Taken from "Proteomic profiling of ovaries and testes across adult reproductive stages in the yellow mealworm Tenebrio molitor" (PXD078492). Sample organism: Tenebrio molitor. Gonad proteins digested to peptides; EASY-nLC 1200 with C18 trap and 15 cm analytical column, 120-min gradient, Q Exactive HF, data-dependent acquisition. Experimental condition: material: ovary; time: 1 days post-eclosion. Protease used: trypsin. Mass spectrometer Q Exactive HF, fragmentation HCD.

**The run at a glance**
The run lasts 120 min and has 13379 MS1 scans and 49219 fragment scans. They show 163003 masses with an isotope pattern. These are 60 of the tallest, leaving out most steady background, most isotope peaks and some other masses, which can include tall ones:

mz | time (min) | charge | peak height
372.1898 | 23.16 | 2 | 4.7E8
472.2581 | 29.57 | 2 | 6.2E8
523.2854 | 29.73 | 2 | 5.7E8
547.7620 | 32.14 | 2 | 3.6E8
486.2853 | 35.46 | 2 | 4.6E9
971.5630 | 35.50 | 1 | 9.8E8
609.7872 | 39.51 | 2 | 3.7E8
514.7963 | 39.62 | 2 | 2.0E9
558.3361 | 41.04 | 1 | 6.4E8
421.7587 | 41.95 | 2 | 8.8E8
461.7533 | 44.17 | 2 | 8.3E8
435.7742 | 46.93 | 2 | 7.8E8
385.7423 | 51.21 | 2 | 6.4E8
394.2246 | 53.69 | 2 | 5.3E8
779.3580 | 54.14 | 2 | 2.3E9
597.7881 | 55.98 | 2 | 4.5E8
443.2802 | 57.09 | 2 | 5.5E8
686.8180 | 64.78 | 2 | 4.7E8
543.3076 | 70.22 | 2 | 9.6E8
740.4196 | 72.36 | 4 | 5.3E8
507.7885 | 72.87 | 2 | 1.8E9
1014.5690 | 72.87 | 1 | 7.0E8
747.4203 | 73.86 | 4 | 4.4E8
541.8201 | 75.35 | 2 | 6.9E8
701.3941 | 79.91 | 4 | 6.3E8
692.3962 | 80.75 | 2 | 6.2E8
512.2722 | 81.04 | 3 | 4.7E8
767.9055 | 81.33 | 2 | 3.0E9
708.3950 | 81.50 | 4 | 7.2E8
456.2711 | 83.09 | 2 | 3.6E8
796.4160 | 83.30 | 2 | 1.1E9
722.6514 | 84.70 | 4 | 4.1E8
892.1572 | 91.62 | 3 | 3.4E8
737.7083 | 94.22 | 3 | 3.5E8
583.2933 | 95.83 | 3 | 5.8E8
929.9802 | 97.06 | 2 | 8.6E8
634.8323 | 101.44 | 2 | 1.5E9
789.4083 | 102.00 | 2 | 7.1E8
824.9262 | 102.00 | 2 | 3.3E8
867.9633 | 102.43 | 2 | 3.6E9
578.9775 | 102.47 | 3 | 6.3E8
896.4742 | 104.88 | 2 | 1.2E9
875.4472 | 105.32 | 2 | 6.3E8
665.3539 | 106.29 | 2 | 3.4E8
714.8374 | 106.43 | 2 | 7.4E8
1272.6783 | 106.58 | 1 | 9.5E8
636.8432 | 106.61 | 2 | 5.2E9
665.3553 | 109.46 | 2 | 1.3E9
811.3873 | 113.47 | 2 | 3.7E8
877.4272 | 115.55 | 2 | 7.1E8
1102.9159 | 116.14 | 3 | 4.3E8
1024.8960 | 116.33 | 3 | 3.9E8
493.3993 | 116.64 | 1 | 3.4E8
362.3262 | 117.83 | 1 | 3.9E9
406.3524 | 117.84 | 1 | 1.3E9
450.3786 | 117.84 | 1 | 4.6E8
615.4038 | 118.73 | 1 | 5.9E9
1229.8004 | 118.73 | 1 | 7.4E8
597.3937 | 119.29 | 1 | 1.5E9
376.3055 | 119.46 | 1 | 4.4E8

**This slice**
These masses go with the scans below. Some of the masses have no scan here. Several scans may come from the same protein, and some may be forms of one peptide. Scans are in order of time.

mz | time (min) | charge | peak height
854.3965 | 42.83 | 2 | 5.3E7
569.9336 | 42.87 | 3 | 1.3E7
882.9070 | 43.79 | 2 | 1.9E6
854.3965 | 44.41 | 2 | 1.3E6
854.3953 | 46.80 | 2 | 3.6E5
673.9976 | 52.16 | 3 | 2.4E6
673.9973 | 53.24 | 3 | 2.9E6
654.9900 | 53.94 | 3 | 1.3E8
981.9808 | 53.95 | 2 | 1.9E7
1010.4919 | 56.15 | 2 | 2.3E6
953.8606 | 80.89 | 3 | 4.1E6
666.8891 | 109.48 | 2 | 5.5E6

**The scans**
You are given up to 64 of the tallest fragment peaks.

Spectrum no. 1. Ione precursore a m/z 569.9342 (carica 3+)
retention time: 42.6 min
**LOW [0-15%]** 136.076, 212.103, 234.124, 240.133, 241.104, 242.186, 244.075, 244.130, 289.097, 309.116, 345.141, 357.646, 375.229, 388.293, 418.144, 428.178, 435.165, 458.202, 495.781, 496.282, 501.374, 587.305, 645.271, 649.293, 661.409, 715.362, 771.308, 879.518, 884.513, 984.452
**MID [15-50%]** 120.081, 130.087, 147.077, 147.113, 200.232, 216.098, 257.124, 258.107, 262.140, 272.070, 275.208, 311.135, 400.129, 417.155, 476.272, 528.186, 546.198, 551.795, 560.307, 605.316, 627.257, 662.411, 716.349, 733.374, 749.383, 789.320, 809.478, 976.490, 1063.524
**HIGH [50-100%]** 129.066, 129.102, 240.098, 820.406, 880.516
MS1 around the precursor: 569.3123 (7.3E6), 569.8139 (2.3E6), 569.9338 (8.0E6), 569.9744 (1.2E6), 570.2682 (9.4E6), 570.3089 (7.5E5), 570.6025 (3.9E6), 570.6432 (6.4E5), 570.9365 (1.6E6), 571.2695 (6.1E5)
Possible sequences: {"EC(+57.02)QQVSGVSQETIDK": "99%"}
Source protein: Uncharacterized protein (GEV33_002021, A0A8J6HU37)
Identified fragments: 129.10 -> y1-H2O, 130.09 -> y1-NH3, 147.11 -> y1, 244.13 -> y2-H2O, 262.14 -> y2, 272.07 -> b2-H2O, 345.14 -> internal SQE, 375.23 -> y3, 400.13 -> b3-H2O, 417.16 -> internal C(+57.02)QQ, 418.14 -> b3, 476.27 -> y4, 528.19 -> b4-H2O, 546.20 -> b4, 587.31 -> y5-H2O, 605.32 -> y5, 627.26 -> b5-H2O, 645.27 -> b5, 715.36 -> y6-H2O, 716.35 -> y6-NH3, 733.37 -> y6, 771.31 -> b7-H2O, 789.32 -> b7, 820.41 -> y7, 976.49 -> y9, 1063.52 -> y10

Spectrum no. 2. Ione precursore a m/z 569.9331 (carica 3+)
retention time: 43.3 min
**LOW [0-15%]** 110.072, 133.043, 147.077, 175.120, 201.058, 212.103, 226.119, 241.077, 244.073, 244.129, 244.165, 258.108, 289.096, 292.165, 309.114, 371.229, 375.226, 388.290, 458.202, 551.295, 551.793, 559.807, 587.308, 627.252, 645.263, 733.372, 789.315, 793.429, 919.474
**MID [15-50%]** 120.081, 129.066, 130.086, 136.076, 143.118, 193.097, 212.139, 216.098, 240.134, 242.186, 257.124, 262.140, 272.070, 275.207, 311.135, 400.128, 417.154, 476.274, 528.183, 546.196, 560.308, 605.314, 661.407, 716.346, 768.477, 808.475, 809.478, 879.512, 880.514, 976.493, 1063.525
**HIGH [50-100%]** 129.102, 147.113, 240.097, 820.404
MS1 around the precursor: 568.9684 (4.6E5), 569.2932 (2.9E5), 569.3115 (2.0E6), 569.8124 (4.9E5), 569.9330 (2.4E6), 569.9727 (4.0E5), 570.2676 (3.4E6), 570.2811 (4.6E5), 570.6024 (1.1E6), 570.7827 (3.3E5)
The same precursor as scan 1. Recurring here: scan 1's y2, y3, y4, y5, y6, y7, y9 and y10.
Possible sequences: {"EC(+57.02)QQVSGVSQETIDK": "99%"}
Source protein: Uncharacterized protein (GEV33_002021, A0A8J6HU37)
Identified fragments: 129.10 -> y1-H2O, 130.09 -> y1-NH3, 133.04 -> imm C(cam), 147.11 -> y1, 244.13 -> y2-H2O, 262.14 -> y2, 272.07 -> b2-H2O, 375.23 -> y3, 400.13 -> b3-H2O, 417.15 -> internal C(+57.02)QQ, 476.27 -> y4, 528.18 -> b4-H2O, 546.20 -> b4, 587.31 -> y5-H2O, 605.31 -> y5, 627.25 -> b5-H2O, 645.26 -> b5, 716.35 -> y6-NH3, 733.37 -> y6, 789.32 -> b7, 820.40 -> y7, 919.47 -> y8, 976.49 -> y9, 1063.53 -> y10

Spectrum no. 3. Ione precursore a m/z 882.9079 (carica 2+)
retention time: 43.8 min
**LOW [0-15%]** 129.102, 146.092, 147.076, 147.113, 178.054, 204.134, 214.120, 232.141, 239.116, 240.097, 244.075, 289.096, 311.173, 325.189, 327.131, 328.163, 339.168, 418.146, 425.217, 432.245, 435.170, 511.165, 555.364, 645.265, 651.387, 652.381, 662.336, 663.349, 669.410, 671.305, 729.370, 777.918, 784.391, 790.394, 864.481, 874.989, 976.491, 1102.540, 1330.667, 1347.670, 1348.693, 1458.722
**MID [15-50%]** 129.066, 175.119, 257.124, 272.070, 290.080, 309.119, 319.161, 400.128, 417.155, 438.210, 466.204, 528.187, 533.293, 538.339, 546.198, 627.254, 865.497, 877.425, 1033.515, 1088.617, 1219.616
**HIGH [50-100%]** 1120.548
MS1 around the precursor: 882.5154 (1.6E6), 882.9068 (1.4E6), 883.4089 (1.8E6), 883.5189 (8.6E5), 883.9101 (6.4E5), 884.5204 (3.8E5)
Against scan 1, this peptide measures about 57.02 Da heavier. The peaks in common include scan 1's b4, b5 and y1. Moved by the same mass: that scan's y2 to 319.16, y3 to 432.25, y4 to 533.29, y5 to 662.34, y6 to 790.39.
Possible sequences: {"EC(+57.02)QQVSGVSQETID(+57.02)K": "75%"}
Source protein: Uncharacterized protein (GEV33_002021, A0A8J6HU37), if the peptide is right
Identified fragments: 129.10 -> y1-H2O, 147.11 -> y1, 257.12 -> internal QQ, 272.07 -> b2-H2O, 289.10 -> internal C(+57.02)Q, 290.08 -> b2, 319.16 -> y2, 400.13 -> b3-H2O, 417.16 -> internal C(+57.02)QQ, 432.25 -> y3, 528.19 -> b4-H2O, 533.29 -> y4, 546.20 -> b4, 627.25 -> b5-H2O, 645.27 -> b5, 662.34 -> y5, 729.37 -> y13-H2O^2+, 790.39 -> y6, 877.43 -> y7, 976.49 -> y8, 1033.52 -> y9, 1102.54 -> y10-H2O, 1120.55 -> y10, 1219.62 -> y11, 1347.67 -> y12

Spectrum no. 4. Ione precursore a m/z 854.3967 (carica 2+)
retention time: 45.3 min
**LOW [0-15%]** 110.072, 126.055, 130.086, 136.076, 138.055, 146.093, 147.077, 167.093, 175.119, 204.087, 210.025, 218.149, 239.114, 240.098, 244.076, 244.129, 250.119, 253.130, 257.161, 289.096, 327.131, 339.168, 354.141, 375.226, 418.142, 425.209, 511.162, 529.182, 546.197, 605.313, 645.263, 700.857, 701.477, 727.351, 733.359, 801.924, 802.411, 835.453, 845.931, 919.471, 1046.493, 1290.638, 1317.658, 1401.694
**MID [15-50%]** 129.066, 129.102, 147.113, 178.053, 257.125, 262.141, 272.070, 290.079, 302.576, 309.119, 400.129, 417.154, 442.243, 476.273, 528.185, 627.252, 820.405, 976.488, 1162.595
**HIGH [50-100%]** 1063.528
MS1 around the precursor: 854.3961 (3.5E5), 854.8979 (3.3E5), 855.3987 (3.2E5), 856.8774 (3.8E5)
Same neutral mass as scan 2, at another charge, but 2 min later. Recurring here: that scan's y3, y4, y5, y6, y7, y8, y9 and y10.
Possible sequences: {"EC(+57.02)QQVSGVSQETIDK": "99%"}
Source protein: Uncharacterized protein (GEV33_002021, A0A8J6HU37)
Identified fragments: 129.10 -> y1-H2O, 130.09 -> y1-NH3, 147.11 -> y1, 244.13 -> y2-H2O, 257.13 -> internal QQ, 262.14 -> y2, 272.07 -> b2-H2O, 289.10 -> internal C(+57.02)Q, 290.08 -> b2, 375.23 -> y3, 400.13 -> b3-H2O, 417.15 -> internal C(+57.02)QQ, 418.14 -> b3, 476.27 -> y4, 528.19 -> b4-H2O, 529.18 -> b4-NH3, 546.20 -> b4, 605.31 -> y5, 627.25 -> b5-H2O, 645.26 -> b5, 700.86 -> y13-H2O^2+, 733.36 -> y6, 820.41 -> y7, 919.47 -> y8, 976.49 -> y9, 1046.49 -> y10-NH3, 1063.53 -> y10, 1162.60 -> y11, 1290.64 -> y12, 1401.69 -> y13-NH3

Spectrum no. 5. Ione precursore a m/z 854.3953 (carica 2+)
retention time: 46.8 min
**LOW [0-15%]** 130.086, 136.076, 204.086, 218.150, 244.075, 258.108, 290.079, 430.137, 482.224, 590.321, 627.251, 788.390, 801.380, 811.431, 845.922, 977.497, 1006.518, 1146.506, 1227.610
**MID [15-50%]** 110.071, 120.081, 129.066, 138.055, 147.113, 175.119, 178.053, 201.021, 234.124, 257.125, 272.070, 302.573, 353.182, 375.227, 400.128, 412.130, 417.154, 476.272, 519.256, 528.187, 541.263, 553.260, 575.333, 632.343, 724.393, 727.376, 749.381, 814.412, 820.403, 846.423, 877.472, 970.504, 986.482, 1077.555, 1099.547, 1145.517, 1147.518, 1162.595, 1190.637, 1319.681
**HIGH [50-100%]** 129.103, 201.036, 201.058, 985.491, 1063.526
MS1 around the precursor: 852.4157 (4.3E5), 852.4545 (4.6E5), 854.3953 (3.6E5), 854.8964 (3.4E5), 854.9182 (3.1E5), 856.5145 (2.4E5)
Same neutral mass as scan 2, at another charge, but 3 min later. Recurring here: scan 2's y1, y3, y4, y7 and y10.
Possible sequences: {"EC(+57.02)QQVSGVSQETIDK": "99%"}
Source protein: Uncharacterized protein (GEV33_002021, A0A8J6HU37)
Identified fragments: 129.10 -> y1-H2O, 130.09 -> y1-NH3, 147.11 -> y1, 272.07 -> b2-H2O, 290.08 -> b2, 375.23 -> y3, 400.13 -> b3-H2O, 417.15 -> internal C(+57.02)QQ, 476.27 -> y4, 528.19 -> b4-H2O, 627.25 -> b5-H2O, 820.40 -> y7, 1063.53 -> y10, 1162.60 -> y11

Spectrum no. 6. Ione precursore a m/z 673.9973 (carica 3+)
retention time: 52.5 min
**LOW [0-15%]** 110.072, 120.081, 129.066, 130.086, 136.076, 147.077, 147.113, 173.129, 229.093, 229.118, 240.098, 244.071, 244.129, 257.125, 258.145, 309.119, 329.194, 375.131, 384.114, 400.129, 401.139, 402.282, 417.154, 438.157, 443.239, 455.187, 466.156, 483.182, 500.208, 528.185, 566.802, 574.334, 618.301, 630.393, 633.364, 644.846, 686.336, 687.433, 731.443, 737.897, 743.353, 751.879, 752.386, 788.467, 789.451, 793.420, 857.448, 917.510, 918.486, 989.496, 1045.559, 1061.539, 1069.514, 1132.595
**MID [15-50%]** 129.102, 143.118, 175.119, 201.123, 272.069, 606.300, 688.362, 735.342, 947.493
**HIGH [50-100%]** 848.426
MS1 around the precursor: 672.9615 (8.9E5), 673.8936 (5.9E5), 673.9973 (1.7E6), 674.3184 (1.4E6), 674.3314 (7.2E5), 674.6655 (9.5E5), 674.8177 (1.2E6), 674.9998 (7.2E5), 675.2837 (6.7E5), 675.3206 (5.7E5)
Against scan 1, the neutral mass is about 312.19 Da heavier. Shifted by that mass: that scan's y5 to 917.51 (y7 here), y6 to 1045.56 (y8 here), y7 to 1132.60 (y9 here).
Possible sequences: {"EC(+57.02)QQVSGVSQE(+57.02)TIDKVR": "60%", "EC(+57.02)QQVSGVSQETID(+57.02)KVR": "15%"}
The peaks do not settle the modification site.
Source protein: Uncharacterized protein (GEV33_002021, A0A8J6HU37), if the peptide is right
Identified fragments, taking the likeliest candidate: 175.12 -> y1, 244.13 -> internal VSG, 272.07 -> b2-H2O, 400.13 -> b3-H2O, 402.28 -> y3, 417.15 -> internal C(+57.02)QQ, 528.19 -> b4-H2O, 566.80 -> y9^2+, 630.39 -> y5, 644.85 -> y11^2+, 688.36 -> y12^2+, 731.44 -> y6, 737.90 -> y13^2+, 793.42 -> y14-NH3^2+, 857.45 -> y15-NH3^2+, 917.51 -> y7, 1045.56 -> y8, 1132.60 -> y9

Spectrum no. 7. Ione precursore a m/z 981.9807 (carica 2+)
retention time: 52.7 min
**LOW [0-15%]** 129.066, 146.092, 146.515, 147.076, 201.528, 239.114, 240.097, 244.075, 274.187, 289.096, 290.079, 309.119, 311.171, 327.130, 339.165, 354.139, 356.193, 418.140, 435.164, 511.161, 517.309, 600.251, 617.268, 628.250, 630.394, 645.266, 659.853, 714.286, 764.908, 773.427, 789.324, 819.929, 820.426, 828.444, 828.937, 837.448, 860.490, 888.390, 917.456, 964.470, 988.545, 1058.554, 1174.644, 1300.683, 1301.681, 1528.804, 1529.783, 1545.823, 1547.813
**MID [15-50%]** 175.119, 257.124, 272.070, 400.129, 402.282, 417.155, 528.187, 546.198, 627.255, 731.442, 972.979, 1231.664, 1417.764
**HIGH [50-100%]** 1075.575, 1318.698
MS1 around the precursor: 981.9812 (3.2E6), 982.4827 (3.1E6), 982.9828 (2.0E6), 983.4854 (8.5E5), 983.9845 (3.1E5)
Compared with scan 1, this peptide measures about 255.17 Da heavier. The peaks in common include scan 1's b3, b4, b5 and b7. Moved by the same mass: that scan's y1 to 402.28 (y3 here), y2 to 517.31 (y4 here), y3 to 630.39 (y5 here), y4 to 731.44 (y6 here), y5 to 860.49 (y7 here).
Possible sequences: {"EC(+57.02)QQVSGVSQETIDKVR": "99%"}
Source protein: Uncharacterized protein (GEV33_002021, A0A8J6HU37)
Identified fragments: 175.12 -> y1, 257.12 -> internal QQ, 272.07 -> b2-H2O, 274.19 -> y2, 289.10 -> internal C(+57.02)Q, 290.08 -> b2, 356.19 -> internal QQV, 400.13 -> b3-H2O, 402.28 -> y3, 417.16 -> internal C(+57.02)QQ, 418.14 -> b3, 517.31 -> y4, 528.19 -> b4-H2O, 546.20 -> b4, 617.27 -> a5, 627.26 -> b5-H2O, 630.39 -> y5, 645.27 -> b5, 659.85 -> y12^2+, 714.29 -> b6-H2O, 731.44 -> y6, 764.91 -> y14-NH3^2+, 789.32 -> b7, 828.44 -> y15-H2O^2+, 828.94 -> y15-NH3^2+, 837.45 -> y15^2+, 860.49 -> y7, 888.39 -> b8, 917.46 -> y16^2+, 972.98 -> p-H2O^2+, 988.55 -> y8, 1058.55 -> y9-NH3, 1075.58 -> y9, 1174.64 -> y10, 1231.66 -> y11, 1300.68 -> y12-H2O, 1301.68 -> y12-NH3, 1318.70 -> y12, 1417.76 -> y13, 1528.80 -> y14-NH3, 1545.82 -> y14

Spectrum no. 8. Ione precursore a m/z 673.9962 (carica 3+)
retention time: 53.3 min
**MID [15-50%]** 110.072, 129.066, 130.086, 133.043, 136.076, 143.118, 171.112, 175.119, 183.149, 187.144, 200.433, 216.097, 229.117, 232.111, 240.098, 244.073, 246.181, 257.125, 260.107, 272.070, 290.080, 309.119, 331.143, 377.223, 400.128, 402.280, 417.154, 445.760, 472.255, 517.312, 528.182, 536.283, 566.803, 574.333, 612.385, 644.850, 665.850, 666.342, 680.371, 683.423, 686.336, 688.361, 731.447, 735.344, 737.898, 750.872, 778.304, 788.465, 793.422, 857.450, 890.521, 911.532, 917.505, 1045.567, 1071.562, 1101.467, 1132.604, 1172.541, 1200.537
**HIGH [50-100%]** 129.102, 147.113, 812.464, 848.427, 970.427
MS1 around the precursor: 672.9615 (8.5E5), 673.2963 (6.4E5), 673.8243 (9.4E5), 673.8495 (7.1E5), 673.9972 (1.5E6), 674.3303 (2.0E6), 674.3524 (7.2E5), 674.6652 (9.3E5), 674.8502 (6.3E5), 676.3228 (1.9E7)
Possible sequences: {"EC(+57.02)QQVSGVSQETID(+57.02)KVR": "45%", "EC(+57.02)QQVSGVSQE(+57.02)TIDKVR": "25%"}
The peaks do not settle the modification site.
Source protein: Uncharacterized protein (GEV33_002021, A0A8J6HU37), if the peptide is right
Identified fragments, taking the likeliest candidate: 133.04 -> imm C(cam), 175.12 -> y1, 272.07 -> b2-H2O, 290.08 -> b2, 400.13 -> b3-H2O, 402.28 -> y3, 417.15 -> internal C(+57.02)QQ, 528.18 -> b4-H2O, 566.80 -> y9^2+, 574.33 -> y4, 644.85 -> y11^2+, 688.36 -> y12^2+, 737.90 -> y13^2+, 788.47 -> y6, 793.42 -> y14-NH3^2+, 857.45 -> y15-NH3^2+, 917.51 -> y7, 1045.57 -> y8, 1132.60 -> y9

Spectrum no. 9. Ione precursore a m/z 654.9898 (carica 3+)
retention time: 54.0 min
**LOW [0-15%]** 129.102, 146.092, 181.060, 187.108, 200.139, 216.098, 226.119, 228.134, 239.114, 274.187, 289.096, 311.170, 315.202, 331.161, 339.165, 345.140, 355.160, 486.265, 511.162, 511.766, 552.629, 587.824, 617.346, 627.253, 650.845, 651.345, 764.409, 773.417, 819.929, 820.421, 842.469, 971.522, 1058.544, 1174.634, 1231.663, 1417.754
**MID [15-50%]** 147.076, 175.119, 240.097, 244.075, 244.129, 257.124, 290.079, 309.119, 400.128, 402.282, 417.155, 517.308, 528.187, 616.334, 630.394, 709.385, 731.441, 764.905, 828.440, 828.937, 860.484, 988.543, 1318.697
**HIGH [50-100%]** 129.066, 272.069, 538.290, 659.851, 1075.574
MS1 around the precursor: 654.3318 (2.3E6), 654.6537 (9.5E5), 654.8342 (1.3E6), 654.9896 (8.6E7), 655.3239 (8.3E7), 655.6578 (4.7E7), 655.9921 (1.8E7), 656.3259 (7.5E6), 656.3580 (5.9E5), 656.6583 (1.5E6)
Same neutral mass as scan 7, in a different charge state. Recurring here: scan 7's y7, y8, y9, y10, y11, y12, y12^2+ and y13.
Possible sequences: {"EC(+57.02)QQVSGVSQETIDKVR": "99%"}
Source protein: Uncharacterized protein (GEV33_002021, A0A8J6HU37)
Identified fragments: 175.12 -> y1, 187.11 -> internal VS, 200.14 -> internal QV-CO, 216.10 -> internal SQ, 228.13 -> internal QV, 244.13 -> internal DK, 257.12 -> internal QQ, 272.07 -> b2-H2O, 274.19 -> y2, 289.10 -> internal C(+57.02)Q, 290.08 -> b2, 331.16 -> internal SGVS, 345.14 -> internal SQE, 400.13 -> b3-H2O, 402.28 -> y3, 417.16 -> internal C(+57.02)QQ, 486.27 -> y8-NH3^2+, 517.31 -> y4, 528.19 -> b4-H2O, 538.29 -> y9^2+, 587.82 -> y10^2+, 616.33 -> y11^2+, 627.25 -> b5-H2O, 630.39 -> y5, 650.85 -> y12-H2O^2+, 651.35 -> y12-H2O^2+ M+1, 659.85 -> y12^2+, 709.39 -> y13^2+, 731.44 -> y6, 764.41 -> y14-H2O^2+, 764.91 -> y14-NH3^2+, 773.42 -> y14^2+, 828.44 -> y15-H2O^2+, 828.94 -> y15-NH3^2+, 842.47 -> y7-H2O, 860.48 -> y7, 971.52 -> y8-NH3, 988.54 -> y8, 1058.54 -> y9-NH3, 1075.57 -> y9, 1174.63 -> y10, 1231.66 -> y11, 1318.70 -> y12, 1417.75 -> y13

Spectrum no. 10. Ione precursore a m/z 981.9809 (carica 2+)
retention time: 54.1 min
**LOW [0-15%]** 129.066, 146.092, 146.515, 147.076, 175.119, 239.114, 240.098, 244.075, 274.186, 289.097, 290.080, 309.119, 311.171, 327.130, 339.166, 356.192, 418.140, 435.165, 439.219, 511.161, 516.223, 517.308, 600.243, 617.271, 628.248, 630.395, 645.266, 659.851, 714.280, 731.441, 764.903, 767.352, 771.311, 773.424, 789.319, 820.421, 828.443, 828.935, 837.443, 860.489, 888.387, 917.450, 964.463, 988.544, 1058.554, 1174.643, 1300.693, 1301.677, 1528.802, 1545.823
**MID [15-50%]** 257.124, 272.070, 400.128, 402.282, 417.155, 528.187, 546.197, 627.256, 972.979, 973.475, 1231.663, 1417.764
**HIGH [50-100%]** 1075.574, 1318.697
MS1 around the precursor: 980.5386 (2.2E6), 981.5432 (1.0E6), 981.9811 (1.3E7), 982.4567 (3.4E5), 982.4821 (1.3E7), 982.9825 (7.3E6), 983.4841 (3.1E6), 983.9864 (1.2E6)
Same neutral mass as scan 9, in a different charge state and at about the same time. Shared peaks include that scan's y7, y8, y9, y10, y11, y12, y12^2+ and y13.
Possible sequences: {"EC(+57.02)QQVSGVSQETIDKVR": "99%"}
Source protein: Uncharacterized protein (GEV33_002021, A0A8J6HU37)
Identified fragments: 175.12 -> y1, 257.12 -> internal QQ, 272.07 -> b2-H2O, 274.19 -> y2, 289.10 -> internal C(+57.02)Q, 290.08 -> b2, 356.19 -> internal QQV, 400.13 -> b3-H2O, 402.28 -> y3, 417.16 -> internal C(+57.02)QQ, 418.14 -> b3, 516.22 -> internal C(+57.02)QQV, 517.31 -> y4, 528.19 -> b4-H2O, 546.20 -> b4, 617.27 -> a5, 627.26 -> b5-H2O, 630.40 -> y5, 645.27 -> b5, 659.85 -> y12^2+, 731.44 -> y6, 764.90 -> y14-NH3^2+, 771.31 -> b7-H2O, 789.32 -> b7, 828.44 -> y15-H2O^2+, 828.94 -> y15-NH3^2+, 837.44 -> y15^2+, 860.49 -> y7, 888.39 -> b8, 972.98 -> p-H2O^2+, 973.48 -> p-NH3^2+, 988.54 -> y8, 1058.55 -> y9-NH3, 1075.57 -> y9, 1174.64 -> y10, 1231.66 -> y11, 1300.69 -> y12-H2O, 1301.68 -> y12-NH3, 1318.70 -> y12, 1417.76 -> y13, 1528.80 -> y14-NH3, 1545.82 -> y14

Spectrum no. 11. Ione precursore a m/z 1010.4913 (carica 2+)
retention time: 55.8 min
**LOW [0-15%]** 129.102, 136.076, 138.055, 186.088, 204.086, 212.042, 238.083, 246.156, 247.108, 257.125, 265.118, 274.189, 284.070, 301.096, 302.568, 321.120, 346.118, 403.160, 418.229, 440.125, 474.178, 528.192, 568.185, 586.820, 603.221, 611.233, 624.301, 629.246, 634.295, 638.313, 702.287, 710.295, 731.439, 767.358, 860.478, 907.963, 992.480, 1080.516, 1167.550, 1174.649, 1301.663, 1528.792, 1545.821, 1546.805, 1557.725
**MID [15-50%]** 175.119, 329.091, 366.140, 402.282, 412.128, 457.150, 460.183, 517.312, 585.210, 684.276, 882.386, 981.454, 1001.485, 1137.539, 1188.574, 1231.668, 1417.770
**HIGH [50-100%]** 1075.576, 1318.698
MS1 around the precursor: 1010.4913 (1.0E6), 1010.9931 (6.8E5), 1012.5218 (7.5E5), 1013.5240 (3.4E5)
Relative to scan 9, this peptide measures about 57.02 Da heavier. The peaks in common include scan 9's y4, y6, y7, y9, y10, y11, y12 and y13.
Possible sequences: {"E(+57.02)C(+57.02)QQVSGVSQETIDKVR": "70%"}
Source protein: Uncharacterized protein (GEV33_002021, A0A8J6HU37), if the peptide is right
Identified fragments: 175.12 -> y1, 257.13 -> internal QQ, 274.19 -> y2, 329.09 -> b2-H2O, 402.28 -> y3, 457.15 -> b3-H2O, 517.31 -> y4, 585.21 -> b4-H2O, 603.22 -> b4, 684.28 -> b5-H2O, 702.29 -> b5, 731.44 -> y6, 860.48 -> y7, 1001.49 -> p-H2O^2+, 1075.58 -> y9, 1174.65 -> y10, 1231.67 -> y11, 1301.66 -> y12-NH3, 1318.70 -> y12, 1417.77 -> y13, 1528.79 -> y14-NH3, 1545.82 -> y14

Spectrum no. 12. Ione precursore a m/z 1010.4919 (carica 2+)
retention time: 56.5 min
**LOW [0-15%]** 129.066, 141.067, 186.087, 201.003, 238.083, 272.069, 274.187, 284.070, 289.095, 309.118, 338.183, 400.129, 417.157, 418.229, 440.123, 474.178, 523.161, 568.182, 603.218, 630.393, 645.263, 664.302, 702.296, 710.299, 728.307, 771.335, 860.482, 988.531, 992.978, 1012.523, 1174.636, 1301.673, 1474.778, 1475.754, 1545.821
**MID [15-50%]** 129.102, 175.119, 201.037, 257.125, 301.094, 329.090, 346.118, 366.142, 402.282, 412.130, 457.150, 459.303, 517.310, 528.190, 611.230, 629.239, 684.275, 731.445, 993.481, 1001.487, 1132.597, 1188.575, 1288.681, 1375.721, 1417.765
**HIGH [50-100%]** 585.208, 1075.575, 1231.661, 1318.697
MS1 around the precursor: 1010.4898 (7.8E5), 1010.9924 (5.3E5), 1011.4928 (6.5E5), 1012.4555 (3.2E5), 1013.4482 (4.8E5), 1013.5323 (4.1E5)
Against scan 9, this peptide measures about 57.02 Da heavier. The peaks in common include that scan's y5, y6, y7, y9, y10, y11, y12 and y13.
Possible sequences: {"E(+57.02)C(+57.02)QQVSGVSQETIDKVR": "60%", "(+57.02)-EC(+57.02)QQVSGVSQETIDKVR": "5%"}
The peaks do not settle the modification site.
Source protein: Uncharacterized protein (GEV33_002021, A0A8J6HU37), if the peptide is right
Identified fragments, taking the likeliest candidate: 175.12 -> y1, 257.13 -> internal QQ, 274.19 -> y2, 289.10 -> internal C(+57.02)Q, 329.09 -> b2-H2O, 402.28 -> y3, 417.16 -> internal C(+57.02)QQ, 457.15 -> b3-H2O, 517.31 -> y4, 585.21 -> b4-H2O, 603.22 -> b4, 630.39 -> y5, 684.28 -> b5-H2O, 731.45 -> y6, 860.48 -> y7, 1001.49 -> p-H2O^2+, 1075.58 -> y9, 1174.64 -> y10, 1231.66 -> y11, 1301.67 -> y12-NH3, 1318.70 -> y12, 1417.77 -> y13, 1545.82 -> y14

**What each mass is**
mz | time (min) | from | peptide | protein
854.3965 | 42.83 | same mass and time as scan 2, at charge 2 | EC(+57.02)QQVSGVSQETIDK | Uncharacterized protein (A0A8J6HU37)
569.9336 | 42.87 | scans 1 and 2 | EC(+57.02)QQVSGVSQETIDK | Uncharacterized protein (A0A8J6HU37)
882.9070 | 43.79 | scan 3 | EC(+57.02)QQVSGVSQETID(+57.02)K (uncertain) | Uncharacterized protein (A0A8J6HU37), if the peptide is right
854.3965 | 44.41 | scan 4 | EC(+57.02)QQVSGVSQETIDK | Uncharacterized protein (A0A8J6HU37)
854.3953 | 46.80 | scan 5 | EC(+57.02)QQVSGVSQETIDK | Uncharacterized protein (A0A8J6HU37)
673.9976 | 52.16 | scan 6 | EC(+57.02)QQVSGVSQE(+57.02)TIDKVR (uncertain) | Uncharacterized protein (A0A8J6HU37), if the peptide is right
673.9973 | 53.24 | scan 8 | EC(+57.02)QQVSGVSQETID(+57.02)KVR (only a guess) | Uncharacterized protein (A0A8J6HU37), if the peptide is right
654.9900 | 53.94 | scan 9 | EC(+57.02)QQVSGVSQETIDKVR | Uncharacterized protein (A0A8J6HU37)
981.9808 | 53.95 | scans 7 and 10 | EC(+57.02)QQVSGVSQETIDKVR | Uncharacterized protein (A0A8J6HU37)
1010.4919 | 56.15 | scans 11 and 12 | E(+57.02)C(+57.02)QQVSGVSQETIDKVR (uncertain) | Uncharacterized protein (A0A8J6HU37), if the peptide is right
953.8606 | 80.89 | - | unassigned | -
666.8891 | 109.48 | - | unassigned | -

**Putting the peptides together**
- Scans 1, 2, 4, 5, 7, 9 and 10: 2 peptides of Uncharacterized protein (GEV33_002021, A0A8J6HU37). These scans cover residues 33-49 of its 405 residues. Scans 3, 6, 8, 11 and 12 may belong here too.